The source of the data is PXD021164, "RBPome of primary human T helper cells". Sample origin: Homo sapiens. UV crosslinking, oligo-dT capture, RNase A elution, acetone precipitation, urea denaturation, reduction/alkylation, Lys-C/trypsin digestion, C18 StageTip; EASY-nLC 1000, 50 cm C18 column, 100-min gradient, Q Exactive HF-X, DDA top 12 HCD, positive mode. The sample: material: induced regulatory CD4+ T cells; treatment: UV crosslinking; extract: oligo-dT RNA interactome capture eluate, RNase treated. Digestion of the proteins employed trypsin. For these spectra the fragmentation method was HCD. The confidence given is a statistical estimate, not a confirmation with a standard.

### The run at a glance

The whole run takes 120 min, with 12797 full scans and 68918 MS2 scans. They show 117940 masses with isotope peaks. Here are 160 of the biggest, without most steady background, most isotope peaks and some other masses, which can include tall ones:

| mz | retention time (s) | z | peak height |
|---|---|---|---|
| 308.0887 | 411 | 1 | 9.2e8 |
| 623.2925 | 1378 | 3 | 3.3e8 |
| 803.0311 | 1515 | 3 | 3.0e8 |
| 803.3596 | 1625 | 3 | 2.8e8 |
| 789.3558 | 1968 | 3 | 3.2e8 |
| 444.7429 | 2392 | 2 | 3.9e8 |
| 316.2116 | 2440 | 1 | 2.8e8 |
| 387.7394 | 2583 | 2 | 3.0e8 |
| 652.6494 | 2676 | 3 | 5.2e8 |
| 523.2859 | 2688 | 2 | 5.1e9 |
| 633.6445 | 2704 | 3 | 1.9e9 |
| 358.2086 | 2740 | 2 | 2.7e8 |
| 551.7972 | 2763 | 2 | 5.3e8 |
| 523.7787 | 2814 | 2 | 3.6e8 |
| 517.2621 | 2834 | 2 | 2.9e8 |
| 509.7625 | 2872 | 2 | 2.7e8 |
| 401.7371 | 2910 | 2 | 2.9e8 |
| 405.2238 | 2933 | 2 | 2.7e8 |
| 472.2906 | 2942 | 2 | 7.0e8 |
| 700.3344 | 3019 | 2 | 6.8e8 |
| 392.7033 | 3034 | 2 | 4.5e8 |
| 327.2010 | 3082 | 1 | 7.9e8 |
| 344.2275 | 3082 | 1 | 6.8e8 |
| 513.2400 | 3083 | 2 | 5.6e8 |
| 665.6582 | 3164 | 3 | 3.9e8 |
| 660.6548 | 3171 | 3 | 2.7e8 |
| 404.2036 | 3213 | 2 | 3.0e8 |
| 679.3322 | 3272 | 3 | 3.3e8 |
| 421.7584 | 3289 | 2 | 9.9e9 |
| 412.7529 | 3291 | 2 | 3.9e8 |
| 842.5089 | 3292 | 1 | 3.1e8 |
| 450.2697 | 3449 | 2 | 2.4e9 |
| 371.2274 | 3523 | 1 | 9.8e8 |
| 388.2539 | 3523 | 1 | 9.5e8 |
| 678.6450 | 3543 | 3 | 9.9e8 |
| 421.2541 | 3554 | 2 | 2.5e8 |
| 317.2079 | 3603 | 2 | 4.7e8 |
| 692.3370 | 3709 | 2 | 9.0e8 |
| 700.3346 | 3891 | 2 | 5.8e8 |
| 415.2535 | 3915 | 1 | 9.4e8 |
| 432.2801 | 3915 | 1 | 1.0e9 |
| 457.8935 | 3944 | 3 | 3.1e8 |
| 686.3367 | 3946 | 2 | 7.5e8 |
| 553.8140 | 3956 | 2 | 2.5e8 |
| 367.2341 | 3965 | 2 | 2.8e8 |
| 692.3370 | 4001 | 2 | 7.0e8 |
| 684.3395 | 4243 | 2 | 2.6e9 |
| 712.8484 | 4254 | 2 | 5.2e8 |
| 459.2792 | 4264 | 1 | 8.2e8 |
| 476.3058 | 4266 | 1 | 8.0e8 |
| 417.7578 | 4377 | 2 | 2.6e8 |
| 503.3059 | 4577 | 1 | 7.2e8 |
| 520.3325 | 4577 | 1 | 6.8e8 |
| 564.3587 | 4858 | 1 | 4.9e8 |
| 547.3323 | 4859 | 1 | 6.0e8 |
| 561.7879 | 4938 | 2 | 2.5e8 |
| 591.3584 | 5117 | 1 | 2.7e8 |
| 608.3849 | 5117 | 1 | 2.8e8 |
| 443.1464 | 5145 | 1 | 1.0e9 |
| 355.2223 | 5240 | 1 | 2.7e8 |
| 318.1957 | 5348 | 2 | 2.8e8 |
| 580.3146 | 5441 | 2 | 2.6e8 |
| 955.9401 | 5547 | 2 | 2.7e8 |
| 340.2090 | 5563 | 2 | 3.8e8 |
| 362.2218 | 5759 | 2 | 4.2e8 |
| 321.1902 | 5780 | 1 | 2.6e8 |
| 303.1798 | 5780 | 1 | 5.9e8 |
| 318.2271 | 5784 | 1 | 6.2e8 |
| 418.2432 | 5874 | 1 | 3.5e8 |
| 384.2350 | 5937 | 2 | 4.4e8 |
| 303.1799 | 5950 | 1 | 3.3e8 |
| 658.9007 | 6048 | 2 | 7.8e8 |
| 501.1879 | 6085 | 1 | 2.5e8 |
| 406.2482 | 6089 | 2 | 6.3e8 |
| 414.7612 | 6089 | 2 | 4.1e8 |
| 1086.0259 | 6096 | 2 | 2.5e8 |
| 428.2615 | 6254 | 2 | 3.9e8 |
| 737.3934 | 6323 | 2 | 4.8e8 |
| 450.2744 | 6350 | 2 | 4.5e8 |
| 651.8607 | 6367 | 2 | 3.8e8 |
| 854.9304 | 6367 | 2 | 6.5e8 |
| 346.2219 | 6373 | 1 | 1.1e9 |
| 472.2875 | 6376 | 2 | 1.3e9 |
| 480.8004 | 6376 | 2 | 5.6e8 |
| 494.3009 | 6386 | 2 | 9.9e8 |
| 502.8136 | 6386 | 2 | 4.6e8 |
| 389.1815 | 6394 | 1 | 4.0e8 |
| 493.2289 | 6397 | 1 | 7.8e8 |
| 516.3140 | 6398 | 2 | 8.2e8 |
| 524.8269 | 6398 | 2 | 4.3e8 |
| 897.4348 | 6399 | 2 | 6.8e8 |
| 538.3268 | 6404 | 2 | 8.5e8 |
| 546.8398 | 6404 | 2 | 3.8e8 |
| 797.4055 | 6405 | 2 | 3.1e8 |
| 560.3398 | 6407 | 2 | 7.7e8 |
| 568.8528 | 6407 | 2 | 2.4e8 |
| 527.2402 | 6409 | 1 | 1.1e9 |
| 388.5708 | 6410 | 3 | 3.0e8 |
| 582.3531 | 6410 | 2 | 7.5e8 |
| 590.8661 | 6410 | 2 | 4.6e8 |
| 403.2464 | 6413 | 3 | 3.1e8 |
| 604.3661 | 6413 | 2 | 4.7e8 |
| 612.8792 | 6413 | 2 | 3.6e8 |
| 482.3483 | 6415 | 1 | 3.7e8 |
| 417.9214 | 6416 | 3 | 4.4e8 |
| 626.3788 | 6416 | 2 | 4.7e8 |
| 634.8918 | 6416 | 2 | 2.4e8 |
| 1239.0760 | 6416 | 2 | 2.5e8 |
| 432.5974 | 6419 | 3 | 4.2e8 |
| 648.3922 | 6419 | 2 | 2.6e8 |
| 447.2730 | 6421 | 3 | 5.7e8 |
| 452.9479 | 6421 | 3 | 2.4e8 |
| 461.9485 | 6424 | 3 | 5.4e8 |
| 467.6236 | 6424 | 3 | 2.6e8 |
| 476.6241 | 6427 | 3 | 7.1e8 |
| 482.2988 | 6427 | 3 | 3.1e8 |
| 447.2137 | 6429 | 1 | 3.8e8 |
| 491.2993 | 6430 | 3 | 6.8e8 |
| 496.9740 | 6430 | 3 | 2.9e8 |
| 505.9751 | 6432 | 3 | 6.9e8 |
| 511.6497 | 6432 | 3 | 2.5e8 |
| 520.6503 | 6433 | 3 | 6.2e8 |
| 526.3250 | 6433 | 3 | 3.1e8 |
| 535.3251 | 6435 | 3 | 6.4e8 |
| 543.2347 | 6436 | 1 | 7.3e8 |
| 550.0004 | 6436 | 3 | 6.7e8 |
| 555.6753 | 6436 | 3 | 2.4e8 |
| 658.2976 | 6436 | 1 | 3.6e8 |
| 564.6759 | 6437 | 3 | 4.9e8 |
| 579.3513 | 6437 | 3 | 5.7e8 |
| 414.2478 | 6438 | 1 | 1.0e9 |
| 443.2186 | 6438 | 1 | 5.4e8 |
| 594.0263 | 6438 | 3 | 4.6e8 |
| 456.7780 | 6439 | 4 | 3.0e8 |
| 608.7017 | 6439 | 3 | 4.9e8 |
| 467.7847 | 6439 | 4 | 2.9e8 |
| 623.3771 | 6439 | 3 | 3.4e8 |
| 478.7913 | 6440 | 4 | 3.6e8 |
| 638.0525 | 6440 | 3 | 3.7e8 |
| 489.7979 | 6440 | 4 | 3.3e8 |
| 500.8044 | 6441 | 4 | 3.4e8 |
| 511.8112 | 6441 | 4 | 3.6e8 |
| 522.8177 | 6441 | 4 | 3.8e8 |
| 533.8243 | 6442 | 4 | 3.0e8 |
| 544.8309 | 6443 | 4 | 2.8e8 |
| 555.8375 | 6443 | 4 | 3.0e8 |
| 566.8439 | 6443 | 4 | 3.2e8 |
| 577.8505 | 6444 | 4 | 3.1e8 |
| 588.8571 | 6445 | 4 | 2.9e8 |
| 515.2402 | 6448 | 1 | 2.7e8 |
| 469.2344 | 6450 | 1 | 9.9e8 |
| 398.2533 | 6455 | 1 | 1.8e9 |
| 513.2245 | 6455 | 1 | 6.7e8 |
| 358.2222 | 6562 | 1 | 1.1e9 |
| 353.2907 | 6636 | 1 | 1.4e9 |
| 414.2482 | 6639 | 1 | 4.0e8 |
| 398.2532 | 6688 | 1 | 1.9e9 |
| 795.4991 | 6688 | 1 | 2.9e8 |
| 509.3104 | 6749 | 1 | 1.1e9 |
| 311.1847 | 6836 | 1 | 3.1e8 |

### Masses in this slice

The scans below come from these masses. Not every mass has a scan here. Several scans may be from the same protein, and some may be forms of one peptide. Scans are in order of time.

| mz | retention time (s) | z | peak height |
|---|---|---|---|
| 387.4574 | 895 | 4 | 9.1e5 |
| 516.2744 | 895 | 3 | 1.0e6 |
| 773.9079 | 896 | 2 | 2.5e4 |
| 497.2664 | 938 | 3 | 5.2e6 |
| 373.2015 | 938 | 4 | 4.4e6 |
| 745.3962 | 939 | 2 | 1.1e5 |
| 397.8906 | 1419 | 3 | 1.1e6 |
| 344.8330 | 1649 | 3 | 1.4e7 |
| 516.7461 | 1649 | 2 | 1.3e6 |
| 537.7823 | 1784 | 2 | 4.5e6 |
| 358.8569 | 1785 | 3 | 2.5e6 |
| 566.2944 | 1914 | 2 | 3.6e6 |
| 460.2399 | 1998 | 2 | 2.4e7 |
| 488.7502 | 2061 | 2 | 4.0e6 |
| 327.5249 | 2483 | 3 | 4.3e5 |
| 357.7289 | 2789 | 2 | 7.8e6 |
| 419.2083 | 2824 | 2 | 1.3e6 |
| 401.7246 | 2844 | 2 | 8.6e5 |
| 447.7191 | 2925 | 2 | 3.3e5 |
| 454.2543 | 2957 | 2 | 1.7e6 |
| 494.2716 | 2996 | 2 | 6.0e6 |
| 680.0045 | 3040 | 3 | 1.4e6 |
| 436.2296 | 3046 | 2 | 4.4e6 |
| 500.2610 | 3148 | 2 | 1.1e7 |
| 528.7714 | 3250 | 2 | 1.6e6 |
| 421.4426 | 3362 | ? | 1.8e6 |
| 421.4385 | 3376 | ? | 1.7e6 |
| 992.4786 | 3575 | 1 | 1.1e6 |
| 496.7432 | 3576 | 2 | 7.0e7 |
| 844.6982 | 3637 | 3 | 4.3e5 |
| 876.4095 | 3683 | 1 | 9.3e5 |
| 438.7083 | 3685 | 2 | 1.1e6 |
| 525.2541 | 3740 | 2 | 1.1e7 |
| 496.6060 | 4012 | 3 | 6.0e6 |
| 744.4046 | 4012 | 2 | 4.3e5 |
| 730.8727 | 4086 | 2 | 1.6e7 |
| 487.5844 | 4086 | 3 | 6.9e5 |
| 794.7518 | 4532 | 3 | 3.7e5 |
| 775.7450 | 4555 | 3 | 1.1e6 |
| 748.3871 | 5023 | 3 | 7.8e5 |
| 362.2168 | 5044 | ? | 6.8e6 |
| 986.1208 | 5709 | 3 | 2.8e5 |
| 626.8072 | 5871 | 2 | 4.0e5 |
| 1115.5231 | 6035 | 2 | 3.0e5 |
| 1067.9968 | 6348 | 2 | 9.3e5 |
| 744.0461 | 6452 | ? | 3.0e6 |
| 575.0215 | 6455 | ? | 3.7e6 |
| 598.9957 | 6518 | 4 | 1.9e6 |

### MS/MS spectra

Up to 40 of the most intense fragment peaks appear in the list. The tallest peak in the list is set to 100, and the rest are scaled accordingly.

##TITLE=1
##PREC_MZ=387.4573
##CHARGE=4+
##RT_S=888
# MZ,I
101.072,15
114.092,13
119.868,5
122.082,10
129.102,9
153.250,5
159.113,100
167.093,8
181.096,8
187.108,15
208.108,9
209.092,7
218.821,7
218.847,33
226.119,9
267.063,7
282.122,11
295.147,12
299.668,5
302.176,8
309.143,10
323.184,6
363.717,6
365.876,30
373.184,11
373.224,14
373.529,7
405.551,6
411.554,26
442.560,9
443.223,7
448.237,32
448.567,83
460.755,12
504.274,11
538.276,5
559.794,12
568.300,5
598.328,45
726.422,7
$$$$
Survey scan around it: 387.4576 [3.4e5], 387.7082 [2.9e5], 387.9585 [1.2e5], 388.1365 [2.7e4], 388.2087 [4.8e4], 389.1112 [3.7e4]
Fragment ions:
  101.07 imm. Q
  159.11 a2+
  187.11 b2+
  226.12 int. QP
  282.12 int. SH(cam)
  299.67 y5++
  323.18 int. H(cam)K
  363.72 y6++
  373.22 y3+
  411.55 y10+++
  460.76 y7++
  504.27 y8++
  538.28 int. QSH(cam)K
  559.79 y9-NH3++
  568.30 y9++
  598.33 y5+
  726.42 y6+
Assignment: SVQPQSH(cam)KPQPTR
Estimated confidence: 90%
Source protein: La-related protein 1 (LARP1, Q6PKG0)

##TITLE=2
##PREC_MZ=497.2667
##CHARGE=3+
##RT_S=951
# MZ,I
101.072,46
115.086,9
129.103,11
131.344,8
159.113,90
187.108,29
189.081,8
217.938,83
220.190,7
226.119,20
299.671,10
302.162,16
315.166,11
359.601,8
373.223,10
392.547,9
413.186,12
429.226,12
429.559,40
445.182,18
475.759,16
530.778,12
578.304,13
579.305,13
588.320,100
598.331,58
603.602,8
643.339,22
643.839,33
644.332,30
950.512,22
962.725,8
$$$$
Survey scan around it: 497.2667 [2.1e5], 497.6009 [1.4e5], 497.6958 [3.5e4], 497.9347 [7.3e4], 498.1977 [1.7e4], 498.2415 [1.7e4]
Compared with scan 1, the neutral mass is about 57.02 Da lighter. Recurring here: that scan's b2+, y3+, y5+ and y5++. Shifted by that mass, divided by the ion's charge: scan 1's y8++ to 475.76, y10+++ to 392.55.
Fragment ions:
  101.07 imm. Q
  159.11 a2+
  187.11 b2+
  226.12 int. QP
  299.67 y5++
  315.17 b3+
  373.22 y3+
  392.55 y10+++
  475.76 y8++
  530.78 y9-H2O++
  578.30 int. PQSHK
  579.31 y10-H2O++
  588.32 y10++
  598.33 y5+
  643.34 y11-H2O++
  643.84 y11-NH3++
  950.51 y8+
Assignment: SVQPQSHKPQPTR
Estimated confidence: 90%
Source protein: La-related protein 1 (LARP1, Q6PKG0)

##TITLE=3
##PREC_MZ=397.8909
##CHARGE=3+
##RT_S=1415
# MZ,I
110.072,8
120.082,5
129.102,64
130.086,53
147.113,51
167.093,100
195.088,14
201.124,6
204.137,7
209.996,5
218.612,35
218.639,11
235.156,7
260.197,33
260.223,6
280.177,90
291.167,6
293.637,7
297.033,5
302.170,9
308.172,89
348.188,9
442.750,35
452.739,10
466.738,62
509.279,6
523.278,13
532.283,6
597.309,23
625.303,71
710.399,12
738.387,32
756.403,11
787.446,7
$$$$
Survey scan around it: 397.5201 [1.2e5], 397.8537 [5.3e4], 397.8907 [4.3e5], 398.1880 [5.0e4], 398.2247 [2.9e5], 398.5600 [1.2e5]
Fragment ions:
  110.07 imm. H
  129.10 y1-H2O+
  130.09 y1-NH3+
  147.11 y1+
  167.09 a1+
  195.09 b1+
  260.20 y2+
  280.18 a2+
  308.17 b2+
  442.75 y8++
  466.74 b8++
  523.28 b9++
  625.30 int. PANRGE
  787.45 y7+
Assignment: (cam)-HIPANRGEIK
Estimated confidence: 60%
Also possible: H(cam)IPANRGEIK (prob. 30%)
Positional isomers that this scan does not fully resolve.
Source protein: La-related protein 1 (LARP1, Q6PKG0)

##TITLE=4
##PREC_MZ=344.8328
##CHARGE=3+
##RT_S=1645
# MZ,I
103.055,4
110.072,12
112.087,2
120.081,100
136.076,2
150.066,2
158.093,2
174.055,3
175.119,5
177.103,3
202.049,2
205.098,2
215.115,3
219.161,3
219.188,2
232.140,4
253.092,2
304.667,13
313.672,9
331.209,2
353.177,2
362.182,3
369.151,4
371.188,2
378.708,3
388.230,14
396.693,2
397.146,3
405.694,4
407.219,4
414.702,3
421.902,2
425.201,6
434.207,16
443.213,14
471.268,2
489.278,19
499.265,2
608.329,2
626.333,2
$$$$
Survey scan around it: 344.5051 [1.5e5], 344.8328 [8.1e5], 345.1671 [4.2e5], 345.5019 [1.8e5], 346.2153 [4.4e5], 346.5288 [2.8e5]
Fragment ions:
  110.07 imm. H
  112.09 imm. R-NH3
  120.08 imm. F
  158.09 y1-NH3+
  175.12 y1+
  177.10 a2+
  205.10 b2+
  215.12 y2-NH3+
  232.14 y2+
  253.09 int. DH
  304.67 y6-H2O++
  313.67 y6++
  331.21 y3+
  362.18 y7-H2O++
  371.19 y7++
  388.23 y4+
  397.15 int. GSDH
  405.69 y8-H2O++
  414.70 y8++
  434.21 y9-H2O++
  443.21 y9++
  471.27 y5-H2O+
  489.28 y5+
  608.33 y6-H2O+
  626.33 y6+
Assignment: FGSDHTGVGR
Estimated confidence: 99%
Source protein: Shiftless antiviral inhibitor of ribosomal frameshifting protein (SHFL, Q9NUL5)

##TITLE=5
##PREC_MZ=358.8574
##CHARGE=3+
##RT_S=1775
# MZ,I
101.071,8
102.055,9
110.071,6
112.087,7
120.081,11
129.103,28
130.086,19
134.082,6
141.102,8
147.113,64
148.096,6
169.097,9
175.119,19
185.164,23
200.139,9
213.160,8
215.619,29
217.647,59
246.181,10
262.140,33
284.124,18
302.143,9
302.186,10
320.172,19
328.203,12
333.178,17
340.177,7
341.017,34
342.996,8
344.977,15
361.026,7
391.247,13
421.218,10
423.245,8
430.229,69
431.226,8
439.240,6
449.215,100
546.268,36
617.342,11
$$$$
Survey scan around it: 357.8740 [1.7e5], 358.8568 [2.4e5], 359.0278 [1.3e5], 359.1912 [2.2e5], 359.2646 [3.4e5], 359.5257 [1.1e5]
Fragment ions:
  102.06 imm. E
  112.09 imm. R-NH3
  129.10 y1-H2O+
  130.09 y1-NH3+
  141.10 int. PA-CO
  147.11 y1+
  169.10 int. PA
  215.62 y4++
  262.14 y2+
  284.12 int. PAD
  320.17 b2+
  333.18 y3+
  421.22 a3+
  430.23 y4+
  449.22 b3+
  546.27 b4+
Assignment: RYEPVPADK
Estimated confidence: 99%
Source protein: Shiftless antiviral inhibitor of ribosomal frameshifting protein (SHFL, Q9NUL5)

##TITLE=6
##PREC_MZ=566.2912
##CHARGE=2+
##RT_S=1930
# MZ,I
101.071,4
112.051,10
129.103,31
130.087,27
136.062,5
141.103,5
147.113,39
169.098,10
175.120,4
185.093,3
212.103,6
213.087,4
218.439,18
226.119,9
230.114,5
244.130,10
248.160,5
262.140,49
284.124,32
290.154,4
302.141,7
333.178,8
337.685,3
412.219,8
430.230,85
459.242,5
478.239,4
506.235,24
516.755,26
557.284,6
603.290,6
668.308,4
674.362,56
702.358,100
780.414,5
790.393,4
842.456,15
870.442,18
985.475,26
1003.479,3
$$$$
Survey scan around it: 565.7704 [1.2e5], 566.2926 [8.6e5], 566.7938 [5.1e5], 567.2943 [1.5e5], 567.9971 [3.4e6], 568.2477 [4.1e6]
Fragment ions:
  129.10 y1-H2O+
  130.09 y1-NH3+
  141.10 int. PA-CO
  147.11 y1+
  169.10 int. PA
  244.13 y2-H2O+
  262.14 y2+
  284.12 int. PAD
  333.18 y3+
  412.22 y4-H2O+
  430.23 y4+
  478.24 a3+
  506.24 b3+
  557.28 parent-H2O++
  603.29 b4+
  674.36 a5+
  702.36 b5+
  842.46 a7+
  870.44 b7+
  985.48 b8+
Assignment: (cam)-RYEPVPADK
Estimated confidence: 40%
Also possible: RYE(cam)PVPADK (prob. 30%)
Positional isomers that this scan does not fully resolve.
Source protein: Shiftless antiviral inhibitor of ribosomal frameshifting protein (SHFL, Q9NUL5), if the peptide is right

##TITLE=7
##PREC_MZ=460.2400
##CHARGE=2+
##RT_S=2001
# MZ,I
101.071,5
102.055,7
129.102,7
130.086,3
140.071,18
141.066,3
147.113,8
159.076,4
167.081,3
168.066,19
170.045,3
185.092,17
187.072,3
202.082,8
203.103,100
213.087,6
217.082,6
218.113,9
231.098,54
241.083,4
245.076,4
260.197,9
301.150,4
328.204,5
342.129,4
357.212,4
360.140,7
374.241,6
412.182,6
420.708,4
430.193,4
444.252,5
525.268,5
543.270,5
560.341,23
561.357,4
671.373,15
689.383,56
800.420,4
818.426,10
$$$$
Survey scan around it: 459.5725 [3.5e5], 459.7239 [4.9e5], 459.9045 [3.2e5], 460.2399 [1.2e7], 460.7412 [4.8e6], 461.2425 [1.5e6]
Fragment ions:
  102.06 imm. E
  129.10 y1-H2O+
  130.09 y1-NH3+
  147.11 y1+
  202.08 int. SN
  203.10 a2+
  213.09 b2-H2O+
  231.10 b2+
  260.20 y2+
  301.15 int. VSN
  342.13 b3-H2O+
  357.21 y3-NH3+
  360.14 b3+
  374.24 y3+
  430.19 int. EVSN
  560.34 y5+
  671.37 y6-H2O+
  689.38 y6+
  800.42 y7-H2O+
  818.43 y7+
Assignment: TEEVSNLK
Estimated confidence: 99%
Source protein: La-related protein 1 (LARP1, Q6PKG0)

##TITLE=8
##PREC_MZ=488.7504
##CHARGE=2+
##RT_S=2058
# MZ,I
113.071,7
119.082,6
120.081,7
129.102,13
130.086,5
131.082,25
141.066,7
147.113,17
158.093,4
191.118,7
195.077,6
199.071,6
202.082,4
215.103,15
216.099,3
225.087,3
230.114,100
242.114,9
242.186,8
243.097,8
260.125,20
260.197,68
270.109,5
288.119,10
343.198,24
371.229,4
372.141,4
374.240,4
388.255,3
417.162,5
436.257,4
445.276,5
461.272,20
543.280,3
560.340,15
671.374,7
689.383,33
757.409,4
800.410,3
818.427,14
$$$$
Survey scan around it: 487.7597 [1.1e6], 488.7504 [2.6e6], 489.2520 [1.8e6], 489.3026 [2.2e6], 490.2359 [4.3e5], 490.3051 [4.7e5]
Relative to scan 7, this peptide measures about 57.02 Da heavier. Shared peaks include that scan's y1+, y2+, y3+, y5+, y6+ and y7+. Moved by the same mass: that scan's b2+ to 288.12, b3+ to 417.16.
Fragment ions:
  129.10 y1-H2O+
  130.09 y1-NH3+
  131.08 a1+
  147.11 y1+
  202.08 int. SN
  242.19 y2-H2O+
  260.13 a2+
  260.20 y2+
  270.11 b2-H2O+
  288.12 b2+
  374.24 y3+
  417.16 b3+
  461.27 y4+
  560.34 y5+
  671.37 y6-H2O+
  689.38 y6+
  800.41 y7-H2O+
  818.43 y7+
Assignment: (cam)-TEEVSNLK
Estimated confidence: 85%
Source protein: La-related protein 1 (LARP1, Q6PKG0)

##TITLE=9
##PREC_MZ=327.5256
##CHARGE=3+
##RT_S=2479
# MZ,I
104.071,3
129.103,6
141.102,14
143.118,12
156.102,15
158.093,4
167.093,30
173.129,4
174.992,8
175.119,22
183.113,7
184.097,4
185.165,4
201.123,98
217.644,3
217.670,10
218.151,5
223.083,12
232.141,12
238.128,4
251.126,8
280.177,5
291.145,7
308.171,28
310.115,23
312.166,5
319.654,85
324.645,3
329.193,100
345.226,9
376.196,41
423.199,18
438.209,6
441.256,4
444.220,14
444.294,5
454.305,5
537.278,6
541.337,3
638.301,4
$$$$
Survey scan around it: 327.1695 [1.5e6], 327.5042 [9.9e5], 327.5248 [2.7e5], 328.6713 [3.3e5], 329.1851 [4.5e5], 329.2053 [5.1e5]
Fragment ions:
  158.09 y1-NH3+
  167.09 a1+
  175.12 y1+
  232.14 y2+
  345.23 y3+
  438.21 b4+
  444.29 y4+
  537.28 b5+
Assignment: H(cam)SVGVVIGR
Estimated confidence: 25%
Also possible: (cam)-HSVGVVIGR (prob. 10%)
Positional isomers that this scan does not fully resolve.
Source protein: Far upstream element-binding protein 2 (KHSRP, Q92945), if the peptide is right

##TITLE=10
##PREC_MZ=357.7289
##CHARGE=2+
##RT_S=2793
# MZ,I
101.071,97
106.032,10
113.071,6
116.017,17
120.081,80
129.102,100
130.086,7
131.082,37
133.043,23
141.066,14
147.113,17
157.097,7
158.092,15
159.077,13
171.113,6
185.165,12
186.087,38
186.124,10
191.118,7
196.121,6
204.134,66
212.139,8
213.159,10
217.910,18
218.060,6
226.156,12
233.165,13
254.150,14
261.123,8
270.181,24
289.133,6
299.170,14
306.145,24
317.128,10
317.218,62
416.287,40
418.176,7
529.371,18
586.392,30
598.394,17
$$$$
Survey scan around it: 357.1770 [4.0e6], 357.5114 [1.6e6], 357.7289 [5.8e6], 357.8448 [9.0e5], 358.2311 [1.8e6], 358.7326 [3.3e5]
Fragment ions:
  101.07 a1+
  129.10 y1-H2O+
  130.09 y1-NH3+
  147.11 y1+
  158.09 a2+
  171.11 int. GL
  185.17 int. LV-CO
  186.09 b2+
  186.12 y2-H2O+
  204.13 y2+
  213.16 int. LV
  270.18 int. GLV
  299.17 b3+
  317.22 y3+
  416.29 y4+
  529.37 y5+
  586.39 y6+
Assignment: (cam)-AGLVIGK
Estimated confidence: 90%
Source protein: Far upstream element-binding protein 2 (KHSRP, Q92945) (or a close relative)

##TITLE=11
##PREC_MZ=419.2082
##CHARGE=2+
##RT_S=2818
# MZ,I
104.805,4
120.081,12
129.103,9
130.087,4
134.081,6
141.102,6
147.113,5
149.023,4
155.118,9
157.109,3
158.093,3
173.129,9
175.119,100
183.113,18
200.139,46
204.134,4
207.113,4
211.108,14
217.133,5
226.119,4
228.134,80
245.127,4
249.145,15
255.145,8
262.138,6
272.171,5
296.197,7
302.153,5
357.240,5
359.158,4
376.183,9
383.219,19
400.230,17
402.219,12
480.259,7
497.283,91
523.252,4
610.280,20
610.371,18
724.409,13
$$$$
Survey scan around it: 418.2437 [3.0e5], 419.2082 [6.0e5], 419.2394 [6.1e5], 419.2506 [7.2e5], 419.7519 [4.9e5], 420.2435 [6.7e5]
Fragment ions:
  120.08 imm. F
  129.10 y1-H2O+
  130.09 y1-NH3+
  147.11 y1+
  200.14 a2+
  211.11 b2-NH3+
  228.13 b2+
  262.14 y2+
  359.16 y3-NH3+
  376.18 y3+
  523.25 y4+
  610.28 y5+
Assignment: NISFNDK
Estimated confidence: 98%
Source protein: Moesin (MSN, P26038) (or a close relative)
Another precursor seems to contribute: INIPPQR (2+, m/z 419.25): y1+ 175.12, y3+ 400.23, y4+ 497.28, y5+ 610.37, y6+ 724.41

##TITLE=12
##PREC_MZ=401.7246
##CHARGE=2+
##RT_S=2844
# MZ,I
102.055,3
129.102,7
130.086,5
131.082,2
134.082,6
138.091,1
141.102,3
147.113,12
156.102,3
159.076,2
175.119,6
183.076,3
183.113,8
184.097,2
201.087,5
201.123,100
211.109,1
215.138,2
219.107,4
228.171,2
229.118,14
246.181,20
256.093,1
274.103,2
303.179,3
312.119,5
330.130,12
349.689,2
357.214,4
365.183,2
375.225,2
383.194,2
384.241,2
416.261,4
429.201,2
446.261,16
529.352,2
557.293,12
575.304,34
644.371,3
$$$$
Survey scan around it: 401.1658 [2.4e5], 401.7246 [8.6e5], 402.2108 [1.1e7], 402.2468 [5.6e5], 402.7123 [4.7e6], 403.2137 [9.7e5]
Fragment ions:
  131.08 a2+
  159.08 b2+
  175.12 y1+
  256.09 b3-H2O+
  274.10 b3+
  303.18 y3+
  416.26 y4+
  557.29 b6+
  644.37 y6+
Assignment: ASDLLGAR
Estimated confidence: 90%
Source protein: Forkhead box protein P3 (FOXP3, Q9BZS1)

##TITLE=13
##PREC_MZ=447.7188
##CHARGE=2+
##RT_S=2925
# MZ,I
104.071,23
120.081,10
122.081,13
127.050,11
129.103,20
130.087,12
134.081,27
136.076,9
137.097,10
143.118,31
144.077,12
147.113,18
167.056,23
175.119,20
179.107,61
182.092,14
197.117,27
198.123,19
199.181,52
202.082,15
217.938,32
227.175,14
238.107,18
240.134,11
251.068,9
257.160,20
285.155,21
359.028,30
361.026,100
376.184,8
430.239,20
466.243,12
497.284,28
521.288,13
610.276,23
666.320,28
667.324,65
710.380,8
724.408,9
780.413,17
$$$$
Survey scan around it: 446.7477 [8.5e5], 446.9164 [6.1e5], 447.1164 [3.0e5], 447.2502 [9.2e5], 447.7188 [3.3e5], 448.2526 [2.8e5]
Fragment ions: -
Assignment: unidentified

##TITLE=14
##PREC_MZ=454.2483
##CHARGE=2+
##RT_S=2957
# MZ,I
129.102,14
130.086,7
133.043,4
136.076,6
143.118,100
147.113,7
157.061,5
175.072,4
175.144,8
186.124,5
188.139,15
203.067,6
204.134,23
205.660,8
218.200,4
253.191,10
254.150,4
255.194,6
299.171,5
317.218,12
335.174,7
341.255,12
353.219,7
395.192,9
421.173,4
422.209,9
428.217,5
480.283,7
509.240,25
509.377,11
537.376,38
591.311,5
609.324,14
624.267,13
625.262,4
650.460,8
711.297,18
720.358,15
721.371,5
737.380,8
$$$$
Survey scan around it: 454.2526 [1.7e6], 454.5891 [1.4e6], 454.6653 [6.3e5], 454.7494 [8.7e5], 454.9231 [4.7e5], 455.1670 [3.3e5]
Fragment ions:
  129.10 y1-H2O+
  130.09 y1-NH3+
  136.08 imm. Y
  143.12 a1+
  147.11 y1+
  186.12 y2-H2O+
  204.13 y2+
  299.17 b2+
  317.22 y3+
  421.17 int. QEY
  428.22 b3+
  480.28 y4+
  591.31 y5-H2O+
  609.32 y5+
  720.36 y6-NH3+
  737.38 y6+
Assignment: (cam)-LQEYLGK
Estimated confidence: 90%
Source protein: La-related protein 1 (LARP1, Q6PKG0)

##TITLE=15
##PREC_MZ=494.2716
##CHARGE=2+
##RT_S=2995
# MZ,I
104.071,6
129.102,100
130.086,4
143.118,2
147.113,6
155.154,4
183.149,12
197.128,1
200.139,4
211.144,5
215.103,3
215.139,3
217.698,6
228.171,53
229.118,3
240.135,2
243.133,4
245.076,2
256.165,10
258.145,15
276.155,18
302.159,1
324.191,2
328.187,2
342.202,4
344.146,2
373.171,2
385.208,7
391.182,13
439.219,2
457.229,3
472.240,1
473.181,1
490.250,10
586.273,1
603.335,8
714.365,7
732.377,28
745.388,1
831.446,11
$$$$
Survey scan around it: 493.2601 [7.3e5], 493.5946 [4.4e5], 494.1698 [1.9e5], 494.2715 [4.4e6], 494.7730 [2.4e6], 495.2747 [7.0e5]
Fragment ions:
  129.10 a1+
  130.09 y1-NH3+
  147.11 y1+
  215.10 int. VD
  215.14 int. EI-CO
  228.17 a2+
  229.12 int. VE
  243.13 int. EI
  245.08 int. DE
  256.17 b2+
  258.15 y2-H2O+
  276.16 y2+
  324.19 int. VEI-H2O
  328.19 int. IVD
  342.20 int. VEI
  344.15 int. VDE
  373.17 y3-H2O+
  385.21 b3+
  391.18 y3+
  457.23 int. EIVD
  472.24 y4-H2O+
  490.25 y4+
  603.34 y5+
  714.37 y6-H2O+
  732.38 y6+
  831.45 y7+
Assignment: (cam)-VVEIVDEK
Estimated confidence: 90%
Source protein: La-related protein 1 (LARP1, Q6PKG0)

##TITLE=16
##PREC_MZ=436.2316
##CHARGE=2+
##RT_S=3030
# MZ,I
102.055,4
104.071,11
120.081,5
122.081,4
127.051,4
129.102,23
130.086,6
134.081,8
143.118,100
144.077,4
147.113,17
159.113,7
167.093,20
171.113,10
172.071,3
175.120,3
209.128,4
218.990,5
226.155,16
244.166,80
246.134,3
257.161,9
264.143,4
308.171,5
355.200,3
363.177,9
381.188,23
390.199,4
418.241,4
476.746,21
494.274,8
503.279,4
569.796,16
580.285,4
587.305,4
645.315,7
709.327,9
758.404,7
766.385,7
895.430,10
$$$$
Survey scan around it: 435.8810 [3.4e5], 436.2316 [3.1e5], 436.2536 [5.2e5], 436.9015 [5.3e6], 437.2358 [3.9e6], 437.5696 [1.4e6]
Fragment ions:
  129.10 y1-H2O+
  130.09 y1-NH3+
  144.08 a1+
  147.11 y1+
  172.07 b1+
  226.16 y2-H2O+
  244.17 y2+
  257.16 a2+
  587.31 y5+
Assignment: (cam)-NLDIDPK
Estimated confidence: 90%
Source protein: La-related protein 1 (LARP1, Q6PKG0)

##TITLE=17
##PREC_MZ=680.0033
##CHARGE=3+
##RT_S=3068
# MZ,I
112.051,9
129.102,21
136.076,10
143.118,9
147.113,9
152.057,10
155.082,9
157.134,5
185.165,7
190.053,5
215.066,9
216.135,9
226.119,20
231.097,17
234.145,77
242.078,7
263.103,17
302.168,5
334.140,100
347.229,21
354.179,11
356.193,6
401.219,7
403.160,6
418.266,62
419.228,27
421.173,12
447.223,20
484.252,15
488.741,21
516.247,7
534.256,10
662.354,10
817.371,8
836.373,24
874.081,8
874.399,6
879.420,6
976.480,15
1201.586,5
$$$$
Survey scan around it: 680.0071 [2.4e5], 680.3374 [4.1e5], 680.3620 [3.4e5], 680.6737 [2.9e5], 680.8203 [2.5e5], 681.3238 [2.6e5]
Fragment ions:
  129.10 y1-H2O+
  136.08 imm. Y
  143.12 a1+
  147.11 y1+
  356.19 b3+
  484.25 b4+
  488.74 y8++
  879.42 y7+
  976.48 y8+
  1201.59 y11+
Assignment: (cam)-IGQQPQQPGAPPQQDYTK
Estimated confidence: 35%
Source protein: Far upstream element-binding protein 2 (KHSRP, Q92945), if the peptide is right

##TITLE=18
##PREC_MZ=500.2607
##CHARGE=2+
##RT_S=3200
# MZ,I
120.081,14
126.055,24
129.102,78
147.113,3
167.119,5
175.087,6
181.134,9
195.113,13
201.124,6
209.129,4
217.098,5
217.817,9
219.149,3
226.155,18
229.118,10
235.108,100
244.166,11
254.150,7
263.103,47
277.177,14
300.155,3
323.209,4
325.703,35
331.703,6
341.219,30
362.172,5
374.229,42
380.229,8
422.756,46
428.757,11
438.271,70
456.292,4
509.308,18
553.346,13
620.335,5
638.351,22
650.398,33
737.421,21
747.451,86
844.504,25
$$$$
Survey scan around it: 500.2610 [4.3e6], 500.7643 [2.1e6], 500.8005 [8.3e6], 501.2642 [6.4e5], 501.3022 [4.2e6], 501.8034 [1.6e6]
Fragment ions:
  120.08 imm. F
  129.10 y1-H2O+
  147.11 y1+
  226.16 y2-H2O+
  235.11 a2+
  244.17 y2+
  263.10 b2+
  300.16 int. VEA
  323.21 y3-H2O+
  341.22 y3+
  362.17 b3+
  438.27 y4+
  509.31 y5+
  620.34 y6-H2O+
  638.35 y6+
  737.42 y7+
Assignment: DFVEAPPPK
Estimated confidence: 99%
Source protein: La-related protein 1 (LARP1, Q6PKG0)

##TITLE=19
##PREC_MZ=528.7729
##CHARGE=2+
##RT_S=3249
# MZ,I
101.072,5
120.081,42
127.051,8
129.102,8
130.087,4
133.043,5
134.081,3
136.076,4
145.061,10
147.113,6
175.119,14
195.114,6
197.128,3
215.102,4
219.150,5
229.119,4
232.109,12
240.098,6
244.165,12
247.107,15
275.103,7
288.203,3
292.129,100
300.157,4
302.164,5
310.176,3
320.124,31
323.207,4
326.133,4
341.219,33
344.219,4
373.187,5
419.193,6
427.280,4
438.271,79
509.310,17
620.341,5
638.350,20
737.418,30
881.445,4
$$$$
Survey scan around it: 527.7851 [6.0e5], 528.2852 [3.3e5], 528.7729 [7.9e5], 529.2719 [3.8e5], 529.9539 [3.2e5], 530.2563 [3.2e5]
Against scan 18, this peptide measures about 57.02 Da heavier. Shared peaks include that scan's y1+, y2+, y3+, y4+, y5+, y6+ and y7+. Moved by the same mass: scan 18's b2+ to 320.12, b3+ to 419.19.
Fragment ions:
  120.08 imm. F
  129.10 y1-H2O+
  130.09 y1-NH3+
  145.06 a1+
  147.11 y1+
  195.11 int. PP
  229.12 int. VE
  244.17 y2+
  292.13 a2+
  300.16 int. VEA
  320.12 b2+
  323.21 y3-H2O+
  341.22 y3+
  419.19 b3+
  438.27 y4+
  509.31 y5+
  620.34 y6-H2O+
  638.35 y6+
  737.42 y7+
Assignment: (cam)-DFVEAPPPK
Estimated confidence: 65%
Also possible: D(cam)FVEAPPPK (prob. 10%)
Positional isomers that this scan does not fully resolve.
Source protein: La-related protein 1 (LARP1, Q6PKG0), if the peptide is right

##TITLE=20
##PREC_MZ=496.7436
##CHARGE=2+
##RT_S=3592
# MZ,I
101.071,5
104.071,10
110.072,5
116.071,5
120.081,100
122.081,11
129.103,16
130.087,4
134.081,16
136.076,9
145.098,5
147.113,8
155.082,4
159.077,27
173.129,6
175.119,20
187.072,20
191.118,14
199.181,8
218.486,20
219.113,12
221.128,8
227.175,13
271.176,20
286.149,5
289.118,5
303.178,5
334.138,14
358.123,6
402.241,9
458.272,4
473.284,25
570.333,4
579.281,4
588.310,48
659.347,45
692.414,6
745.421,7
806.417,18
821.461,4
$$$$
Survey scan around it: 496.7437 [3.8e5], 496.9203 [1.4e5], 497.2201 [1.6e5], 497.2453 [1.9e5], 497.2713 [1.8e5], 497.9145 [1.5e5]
Fragment ions:
  101.07 imm. Q
  120.08 imm. F
  159.08 a2+
  175.12 y1+
  187.07 b2+
  191.12 int. AF-CO
  219.11 int. AF
  286.15 y2-NH3+
  303.18 y2+
  334.14 b3+
  402.24 y3+
  473.28 y4+
  588.31 y5+
  659.35 y6+
  806.42 y7+
Assignment: DAFADAVQR
Estimated confidence: 99%
Source protein: Far upstream element-binding protein 2 (KHSRP, Q92945)

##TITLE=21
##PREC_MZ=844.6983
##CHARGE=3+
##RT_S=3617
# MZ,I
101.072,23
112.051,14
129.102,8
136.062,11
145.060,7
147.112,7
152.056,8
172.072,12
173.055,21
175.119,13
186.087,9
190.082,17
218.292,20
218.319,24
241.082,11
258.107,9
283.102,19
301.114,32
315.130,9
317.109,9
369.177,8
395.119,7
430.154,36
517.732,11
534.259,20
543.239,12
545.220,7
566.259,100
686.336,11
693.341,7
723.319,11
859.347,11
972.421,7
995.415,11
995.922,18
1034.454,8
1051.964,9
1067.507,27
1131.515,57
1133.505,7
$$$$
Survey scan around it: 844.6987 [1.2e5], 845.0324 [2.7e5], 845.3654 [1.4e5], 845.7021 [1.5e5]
Fragment ions:
  101.07 imm. Q
  145.06 a2+
  173.06 b2+
  175.12 y1+
  186.09 int. GQ
  258.11 int. QE
  283.10 b3-H2O+
  301.11 b3+
  315.13 int. GQE
  317.11 int. SND
  430.15 b4+
  517.73 y8++
  534.26 y9-CH4SO++
  543.24 b5+
  566.26 y9++
  693.34 y5+
  723.32 y12++
  859.35 b8+
  972.42 b9+
  995.42 y17++
  995.92 y17++ M+1
  1034.45 y8+
  1051.96 y18++
  1067.51 y9-CH4SO+
  1131.52 y9+
Assignment: DGQELSNDLDAQDPPEDM(ox)KQDR
Estimated confidence: 99%
Source protein: Shiftless antiviral inhibitor of ribosomal frameshifting protein (SHFL, Q9NUL5)

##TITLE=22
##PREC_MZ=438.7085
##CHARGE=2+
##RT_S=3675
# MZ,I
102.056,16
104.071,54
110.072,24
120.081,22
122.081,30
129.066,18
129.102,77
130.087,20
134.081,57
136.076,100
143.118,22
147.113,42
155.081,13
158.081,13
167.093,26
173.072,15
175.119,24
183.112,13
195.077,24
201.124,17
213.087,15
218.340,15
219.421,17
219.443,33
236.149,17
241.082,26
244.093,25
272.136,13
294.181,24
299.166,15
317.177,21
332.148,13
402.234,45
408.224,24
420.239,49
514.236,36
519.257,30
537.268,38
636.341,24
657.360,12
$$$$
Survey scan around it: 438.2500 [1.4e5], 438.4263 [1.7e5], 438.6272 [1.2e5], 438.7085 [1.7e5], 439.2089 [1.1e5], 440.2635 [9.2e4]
Fragment ions:
  102.06 imm. E
  120.08 imm. F
  129.10 y1-H2O+
  130.09 y1-NH3+
  147.11 y1+
  213.09 a2+
  241.08 b2+
  294.18 y2+
  408.22 y3+
  519.26 y4-H2O+
  537.27 y4+
  636.34 y5+
Assignment: (pyro)-QEVENFK
Estimated confidence: 99%
Source protein: La-related protein 1 (LARP1, Q6PKG0) (or a close relative)

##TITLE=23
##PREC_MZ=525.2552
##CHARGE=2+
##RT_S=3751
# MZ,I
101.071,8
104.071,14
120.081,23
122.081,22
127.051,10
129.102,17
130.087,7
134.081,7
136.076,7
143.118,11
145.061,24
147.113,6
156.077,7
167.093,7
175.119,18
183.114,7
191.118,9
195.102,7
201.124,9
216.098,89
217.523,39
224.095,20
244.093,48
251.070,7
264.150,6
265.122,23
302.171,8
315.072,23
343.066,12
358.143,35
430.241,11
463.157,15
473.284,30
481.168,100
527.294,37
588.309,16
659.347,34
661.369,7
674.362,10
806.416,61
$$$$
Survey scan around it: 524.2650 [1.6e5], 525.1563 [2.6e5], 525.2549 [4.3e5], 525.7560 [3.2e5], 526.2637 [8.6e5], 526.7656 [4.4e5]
Fragment ions:
  101.07 imm. Q
  120.08 imm. F
  145.06 a1+
  175.12 y1+
  216.10 a2+
  244.09 b2+
  473.28 y4+
  588.31 y5+
  659.35 y6+
  806.42 y7+
Assignment: (cam)-DAFADAVQR
Estimated confidence: 45%
Also possible: D(cam)AFADAVQR (prob. 25%)
Positional isomers that this scan does not fully resolve.
Source protein: Far upstream element-binding protein 2 (KHSRP, Q92945), if the peptide is right

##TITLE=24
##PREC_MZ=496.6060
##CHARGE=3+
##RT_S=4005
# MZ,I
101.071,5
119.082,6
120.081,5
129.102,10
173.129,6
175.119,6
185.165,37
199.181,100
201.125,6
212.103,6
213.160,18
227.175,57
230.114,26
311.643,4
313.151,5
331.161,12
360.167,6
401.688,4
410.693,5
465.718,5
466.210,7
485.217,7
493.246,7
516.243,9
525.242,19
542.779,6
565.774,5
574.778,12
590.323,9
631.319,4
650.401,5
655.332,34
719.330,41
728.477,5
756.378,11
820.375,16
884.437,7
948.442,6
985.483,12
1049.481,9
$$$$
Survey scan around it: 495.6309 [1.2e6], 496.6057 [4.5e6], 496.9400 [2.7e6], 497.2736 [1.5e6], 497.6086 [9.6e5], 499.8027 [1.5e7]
Fragment ions:
  101.07 imm. Q
  173.13 int. VT-CO
  175.12 y1+
  185.17 int. IV-CO
  199.18 a2+
  201.13 int. VT
  212.10 int. TQ-H2O
  213.16 int. IV
  227.18 b2+
  230.11 int. TQ
  311.64 y4++
  313.15 int. TQT-H2O
  331.16 int. TQT
  360.17 y5++
  401.69 y6-H2O++
  410.69 y6++
  465.72 y7-H2O++
  466.21 y7-NH3++
  485.22 y3+
  493.25 y8-CH4SO++
  516.24 y8-H2O++
  525.24 y8++
  542.78 y9-CH4SO++
  565.77 y9-H2O++
  574.78 y9++
  631.32 y10++
  655.33 y5-CH4SO+
  719.33 y5+
  756.38 y6-CH4SO+
  820.38 y6+
  884.44 y7-CH4SO+
  948.44 y7+
  985.48 y8-CH4SO+
  1049.48 y8+
Assignment: ILIVTQTPHYM(ox)R
Estimated confidence: 99%
Source protein: La-related protein 1 (LARP1, Q6PKG0)

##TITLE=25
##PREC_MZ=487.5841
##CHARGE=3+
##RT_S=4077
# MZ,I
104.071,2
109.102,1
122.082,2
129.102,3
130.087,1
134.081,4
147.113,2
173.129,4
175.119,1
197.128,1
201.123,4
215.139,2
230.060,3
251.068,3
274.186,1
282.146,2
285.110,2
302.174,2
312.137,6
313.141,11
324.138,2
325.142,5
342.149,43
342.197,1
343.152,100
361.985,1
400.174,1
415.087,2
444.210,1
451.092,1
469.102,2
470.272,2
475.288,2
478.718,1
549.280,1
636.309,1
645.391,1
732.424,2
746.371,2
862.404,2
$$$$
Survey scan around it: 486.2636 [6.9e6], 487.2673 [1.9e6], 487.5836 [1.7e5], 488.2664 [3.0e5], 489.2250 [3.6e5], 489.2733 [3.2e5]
Fragment ions:
  173.13 a2+
  175.12 y1+
  201.12 b2+
  549.28 y4+
  636.31 y5+
  862.40 y7+
Assignment: SLPTTVPESPNYR
Estimated confidence: 90%
Source protein: La-related protein 1 (LARP1, Q6PKG0)

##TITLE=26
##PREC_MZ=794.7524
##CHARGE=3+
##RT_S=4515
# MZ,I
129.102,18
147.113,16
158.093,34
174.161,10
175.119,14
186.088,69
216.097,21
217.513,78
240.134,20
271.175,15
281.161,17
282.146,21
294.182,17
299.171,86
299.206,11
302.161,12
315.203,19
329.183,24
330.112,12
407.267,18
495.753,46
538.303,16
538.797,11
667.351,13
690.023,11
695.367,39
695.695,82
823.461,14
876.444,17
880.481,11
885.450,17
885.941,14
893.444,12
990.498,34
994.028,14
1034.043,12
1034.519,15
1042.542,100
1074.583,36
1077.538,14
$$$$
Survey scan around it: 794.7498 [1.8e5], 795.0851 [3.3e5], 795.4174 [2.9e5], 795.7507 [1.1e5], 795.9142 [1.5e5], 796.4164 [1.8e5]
Fragment ions:
  129.10 y1-H2O+
  147.11 y1+
  158.09 a2+
  186.09 b2+
  216.10 int. QS
  240.13 int. APA
  271.18 a3+
  281.16 b3-H2O+
  282.15 b3-NH3+
  294.18 int. PPV
  299.17 b3+
  315.20 y3+
  407.27 int. LPPV
  495.75 y9++
  667.35 y6+
  695.37 y20+++
  695.70 y20+++ M+1
  893.44 y8+
  990.50 y9+
  994.03 y19++
  1034.52 b20++
  1042.54 y20++
  1077.54 y10+
Assignment: NALPPVLTTVNGQSPPEH(cam)SAPAK
Estimated confidence: 35%
Source protein: La-related protein 1 (LARP1, Q6PKG0), if the peptide is right

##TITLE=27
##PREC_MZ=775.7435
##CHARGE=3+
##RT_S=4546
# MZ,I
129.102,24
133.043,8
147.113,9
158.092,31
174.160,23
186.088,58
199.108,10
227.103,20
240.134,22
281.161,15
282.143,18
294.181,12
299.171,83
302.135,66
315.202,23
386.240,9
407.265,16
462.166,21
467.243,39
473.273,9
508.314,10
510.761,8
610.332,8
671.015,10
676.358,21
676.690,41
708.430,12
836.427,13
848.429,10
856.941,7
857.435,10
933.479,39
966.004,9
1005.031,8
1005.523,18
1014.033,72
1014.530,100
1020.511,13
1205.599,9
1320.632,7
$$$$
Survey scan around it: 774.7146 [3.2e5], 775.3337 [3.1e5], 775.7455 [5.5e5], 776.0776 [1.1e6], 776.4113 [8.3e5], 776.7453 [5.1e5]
Fragment ions:
  129.10 y1-H2O+
  147.11 y1+
  158.09 a2+
  186.09 b2+
  199.11 int. PE-CO
  227.10 int. PE
  240.13 int. APA
  281.16 b3-H2O+
  282.14 b3-NH3+
  294.18 int. PPV
  299.17 b3+
  315.20 y3+
  386.24 y4+
  407.27 int. LPPV
  467.24 y9++
  473.27 y5+
  508.31 int. PPVLT
  510.76 y10++
  610.33 y6+
  676.36 y20+++
  676.69 y20+++ M+1
  836.43 y8+
  933.48 y9+
  1005.03 y20-H2O++
  1005.52 y20-NH3++
  1014.03 y20++
  1014.53 y20++ M+1
  1020.51 y10+
  1205.60 y12+
Assignment: NALPPVLTTVNGQSPPEHSAPAK
Estimated confidence: 99%
Source protein: La-related protein 1 (LARP1, Q6PKG0)

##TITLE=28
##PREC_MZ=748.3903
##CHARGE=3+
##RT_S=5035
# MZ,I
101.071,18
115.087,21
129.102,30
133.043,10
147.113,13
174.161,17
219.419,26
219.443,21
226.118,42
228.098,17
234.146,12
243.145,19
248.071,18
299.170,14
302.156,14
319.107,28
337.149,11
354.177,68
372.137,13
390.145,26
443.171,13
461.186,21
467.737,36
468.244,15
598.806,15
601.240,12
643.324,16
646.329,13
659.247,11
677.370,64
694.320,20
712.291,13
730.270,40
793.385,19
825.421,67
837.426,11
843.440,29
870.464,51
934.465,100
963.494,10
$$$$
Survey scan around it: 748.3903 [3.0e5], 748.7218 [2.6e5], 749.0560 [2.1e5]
Fragment ions:
  101.07 imm. Q
  129.10 y1-H2O+
  147.11 y1+
  234.15 y2+
  354.18 int. PQQ
  467.74 y8++
  598.81 b10++
  643.32 b5+
  825.42 b7-H2O+
  837.43 y7+
  843.44 b7+
  934.47 y8+
Assignment: FSH(cam)LTSLPQQLPSQQLM(ox)SK
Estimated confidence: 30%
Also possible: (cam)-FSHLTSLPQQLPSQQLM(ox)SK (prob. 5%)
Positional isomers that this scan does not fully resolve.
Source protein: La-related protein 1 (LARP1, Q6PKG0), if the peptide is right

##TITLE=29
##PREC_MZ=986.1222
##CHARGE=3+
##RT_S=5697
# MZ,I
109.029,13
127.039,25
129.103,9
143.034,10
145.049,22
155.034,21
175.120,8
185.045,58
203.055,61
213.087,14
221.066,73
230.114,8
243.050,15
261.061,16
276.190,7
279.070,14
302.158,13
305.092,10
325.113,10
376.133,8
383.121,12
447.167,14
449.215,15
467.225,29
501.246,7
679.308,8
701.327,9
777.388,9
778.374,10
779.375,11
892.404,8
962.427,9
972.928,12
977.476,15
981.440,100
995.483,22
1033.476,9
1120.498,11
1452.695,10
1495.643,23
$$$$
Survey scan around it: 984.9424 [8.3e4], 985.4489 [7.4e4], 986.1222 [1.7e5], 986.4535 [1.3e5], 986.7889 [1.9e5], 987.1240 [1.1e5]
Fragment ions:
  175.12 y1+
  230.11 int. ATG
  467.23 int. PPGSQ
  501.25 y3+
  701.33 y5+
  962.43 y7+
  972.93 y17-NH3++
  977.48 b12-H2O+
  981.44 y17++
  995.48 b12+
  1033.48 y8+
  1120.50 y9+
  1495.64 y12+
Assignment: QAQVATGGGPGAPPGSQPDYSAAW(kyn)AEYYR
Estimated confidence: 40%
Source protein: Far upstream element-binding protein 2 (KHSRP, Q92945), if the peptide is right

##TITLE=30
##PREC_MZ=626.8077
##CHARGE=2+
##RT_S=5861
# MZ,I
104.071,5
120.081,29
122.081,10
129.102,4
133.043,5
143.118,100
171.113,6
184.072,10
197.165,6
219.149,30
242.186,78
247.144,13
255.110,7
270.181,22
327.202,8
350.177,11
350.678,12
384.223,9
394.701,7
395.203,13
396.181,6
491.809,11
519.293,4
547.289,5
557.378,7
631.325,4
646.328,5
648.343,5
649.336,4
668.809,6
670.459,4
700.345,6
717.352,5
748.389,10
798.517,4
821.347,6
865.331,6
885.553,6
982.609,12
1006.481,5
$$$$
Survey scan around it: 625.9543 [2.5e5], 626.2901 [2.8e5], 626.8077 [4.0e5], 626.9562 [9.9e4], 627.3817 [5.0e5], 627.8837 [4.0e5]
Fragment ions:
  120.08 imm. F
  129.10 y1-H2O+
  219.15 a2+
  242.19 y2-H2O+
  247.14 b2+
  748.39 y6+
  1006.48 y8+
Assignment: VFEEPEDFLK
Estimated confidence: 60%
Source protein: Forkhead box protein P3 (FOXP3, Q9BZS1), if the peptide is right

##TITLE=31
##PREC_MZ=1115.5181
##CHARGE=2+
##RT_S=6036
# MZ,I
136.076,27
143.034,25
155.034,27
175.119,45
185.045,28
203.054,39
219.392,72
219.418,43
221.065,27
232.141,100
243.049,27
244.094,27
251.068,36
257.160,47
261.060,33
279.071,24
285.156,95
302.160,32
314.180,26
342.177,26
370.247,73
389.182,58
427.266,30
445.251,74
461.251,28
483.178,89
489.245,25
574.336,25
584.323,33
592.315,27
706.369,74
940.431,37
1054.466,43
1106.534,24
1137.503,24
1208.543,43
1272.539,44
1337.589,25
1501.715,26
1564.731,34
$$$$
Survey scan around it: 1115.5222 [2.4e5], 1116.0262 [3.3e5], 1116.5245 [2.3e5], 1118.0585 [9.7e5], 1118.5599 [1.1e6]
Fragment ions:
  175.12 y1+
  232.14 y2+
  257.16 a4+
  285.16 b4+
  314.18 y3-NH3+
  445.25 y5+
  584.32 b7-H2O+
  592.32 y6+
  706.37 y8+
  940.43 y10+
  1054.47 y11+
  1137.50 y12-CH4SO+
  1208.54 y13-CH4SO+
  1272.54 y13+
  1337.59 y14-CH4SO+
Assignment: IGGGIGFGGLEAM(ox)NSM(ox)GGFGGVGR
Estimated confidence: 90%
Source protein: Myelin expression factor 2 (MYEF2, Q9P2K5)

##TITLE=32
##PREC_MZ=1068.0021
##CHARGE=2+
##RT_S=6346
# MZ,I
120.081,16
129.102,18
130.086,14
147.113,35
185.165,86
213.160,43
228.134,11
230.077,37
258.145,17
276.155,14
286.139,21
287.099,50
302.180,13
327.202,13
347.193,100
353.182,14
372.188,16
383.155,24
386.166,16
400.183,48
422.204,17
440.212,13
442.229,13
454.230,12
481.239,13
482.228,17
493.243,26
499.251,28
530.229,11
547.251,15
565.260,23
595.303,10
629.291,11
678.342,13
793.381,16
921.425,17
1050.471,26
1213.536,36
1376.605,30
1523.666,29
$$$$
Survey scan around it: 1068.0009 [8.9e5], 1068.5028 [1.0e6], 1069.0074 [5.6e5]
Fragment ions:
  120.08 imm. F
  129.10 y1-H2O+
  130.09 y1-NH3+
  147.11 y1+
  185.17 a2+
  213.16 b2+
  228.13 int. IN
  230.08 int. ND
  258.15 y2-H2O+
  276.16 y2+
  286.14 int. DGL
  287.10 int. NDG
  327.20 b3+
  347.19 y3+
  400.18 int. INDG
  442.23 b4+
  481.24 b5-H2O+
  482.23 b5-NH3+
  499.25 b5+
  547.25 y4-H2O+
  565.26 y4+
  595.30 b6-NH3+
  678.34 y5+
  921.43 y7+
  1050.47 y8+
  1213.54 y9+
  1376.61 y10+
  1523.67 y11+
Assignment: VINDGLFYYEQDLW(diox)AEK
Estimated confidence: 90%
Source protein: La-related protein 1 (LARP1, Q6PKG0)

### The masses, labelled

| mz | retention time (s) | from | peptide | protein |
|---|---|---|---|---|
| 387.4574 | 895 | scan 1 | SVQPQSH(cam)KPQPTR | LARP1 |
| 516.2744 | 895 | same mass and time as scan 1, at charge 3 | SVQPQSH(cam)KPQPTR | LARP1 |
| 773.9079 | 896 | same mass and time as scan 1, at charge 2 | SVQPQSH(cam)KPQPTR | LARP1 |
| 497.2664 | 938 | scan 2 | SVQPQSHKPQPTR | LARP1 |
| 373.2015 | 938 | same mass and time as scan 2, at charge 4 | SVQPQSHKPQPTR | LARP1 |
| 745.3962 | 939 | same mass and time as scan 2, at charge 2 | SVQPQSHKPQPTR | LARP1 |
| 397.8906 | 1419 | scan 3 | (cam)-HIPANRGEIK (site uncertain) | LARP1 |
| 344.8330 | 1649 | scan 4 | FGSDHTGVGR | SHFL |
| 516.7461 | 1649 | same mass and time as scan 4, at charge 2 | FGSDHTGVGR | SHFL |
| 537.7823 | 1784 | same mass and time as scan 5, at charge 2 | RYEPVPADK | SHFL |
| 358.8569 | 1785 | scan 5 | RYEPVPADK | SHFL |
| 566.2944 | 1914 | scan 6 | (cam)-RYEPVPADK (only a guess) | SHFL, if the peptide is right |
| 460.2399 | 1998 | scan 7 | TEEVSNLK | LARP1 |
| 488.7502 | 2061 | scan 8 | (cam)-TEEVSNLK | LARP1 |
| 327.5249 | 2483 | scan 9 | H(cam)SVGVVIGR (only a guess) | KHSRP, if the peptide is right |
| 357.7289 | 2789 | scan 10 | (cam)-AGLVIGK | KHSRP (or a close relative) |
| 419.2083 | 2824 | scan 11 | NISFNDK | MSN (or a close relative) |
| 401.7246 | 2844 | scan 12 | ASDLLGAR | FOXP3 |
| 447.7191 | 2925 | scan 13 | unknown | - |
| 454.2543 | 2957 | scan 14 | (cam)-LQEYLGK | LARP1 |
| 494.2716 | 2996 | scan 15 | (cam)-VVEIVDEK | LARP1 |
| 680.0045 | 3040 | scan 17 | (cam)-IGQQPQQPGAPPQQDYTK (only a guess) | KHSRP, if the peptide is right |
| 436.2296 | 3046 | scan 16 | (cam)-NLDIDPK | LARP1 |
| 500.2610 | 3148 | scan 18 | DFVEAPPPK | LARP1 |
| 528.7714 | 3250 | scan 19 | (cam)-DFVEAPPPK (uncertain) | LARP1, if the peptide is right |
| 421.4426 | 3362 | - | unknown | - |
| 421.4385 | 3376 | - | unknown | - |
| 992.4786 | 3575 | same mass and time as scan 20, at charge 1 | DAFADAVQR | KHSRP |
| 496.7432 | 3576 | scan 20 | DAFADAVQR | KHSRP |
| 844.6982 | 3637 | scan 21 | DGQELSNDLDAQDPPEDM(ox)KQDR | SHFL |
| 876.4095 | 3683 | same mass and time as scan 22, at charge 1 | (pyro)-QEVENFK | LARP1 (or a close relative) |
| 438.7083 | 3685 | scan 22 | (pyro)-QEVENFK | LARP1 (or a close relative) |
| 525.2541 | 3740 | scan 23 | (cam)-DAFADAVQR (only a guess) | KHSRP, if the peptide is right |
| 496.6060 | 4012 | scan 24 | ILIVTQTPHYM(ox)R | LARP1 |
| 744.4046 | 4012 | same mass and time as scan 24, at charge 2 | ILIVTQTPHYM(ox)R | LARP1 |
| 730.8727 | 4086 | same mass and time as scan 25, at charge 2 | SLPTTVPESPNYR | LARP1 |
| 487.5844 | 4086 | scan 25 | SLPTTVPESPNYR | LARP1 |
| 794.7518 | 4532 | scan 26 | NALPPVLTTVNGQSPPEH(cam)SAPAK (only a guess) | LARP1, if the peptide is right |
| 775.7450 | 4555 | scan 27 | NALPPVLTTVNGQSPPEHSAPAK | LARP1 |
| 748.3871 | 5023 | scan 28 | FSH(cam)LTSLPQQLPSQQLM(ox)SK (only a guess) | LARP1, if the peptide is right |
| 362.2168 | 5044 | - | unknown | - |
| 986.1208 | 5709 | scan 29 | QAQVATGGGPGAPPGSQPDYSAAW(kyn)AEYYR (only a guess) | KHSRP, if the peptide is right |
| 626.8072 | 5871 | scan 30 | VFEEPEDFLK (uncertain) | FOXP3, if the peptide is right |
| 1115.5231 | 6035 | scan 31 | IGGGIGFGGLEAM(ox)NSM(ox)GGFGGVGR | MYEF2 |
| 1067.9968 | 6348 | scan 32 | VINDGLFYYEQDLW(diox)AEK | LARP1 |
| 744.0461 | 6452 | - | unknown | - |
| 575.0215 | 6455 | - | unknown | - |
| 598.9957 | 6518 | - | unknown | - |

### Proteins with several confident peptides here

- Scans 1, 2, 3, 7, 8, 14, 15, 16, 18, 22, 24, 25, 27 and 32: 12 peptides of La-related protein 1 (LARP1, Q6PKG0). These scans cover residues 115-123, 130-152, 186-198, 280-289, 466-473, 532-539, 643-654, 678-694, 704-710, 766-778 and 1004-1017 of its 1096 residues. 1 of the peptides could also come from a close relative. Scans 19, 26 and 28 may belong here too.
- Scans 4, 5 and 21: 3 peptides of Shiftless antiviral inhibitor of ribosomal frameshifting protein (SHFL, Q9NUL5). These scans cover residues 35-44, 54-75 and 138-146 of its 291 residues. Scan 6 may belong here too.
- Scans 10 and 20: 2 peptides of Far upstream element-binding protein 2 (KHSRP, Q92945). These scans cover residues 72-80 and 245-251 of its 711 residues. 1 of the peptides could also come from a close relative. Scans 9, 17, 23 and 29 may belong here too.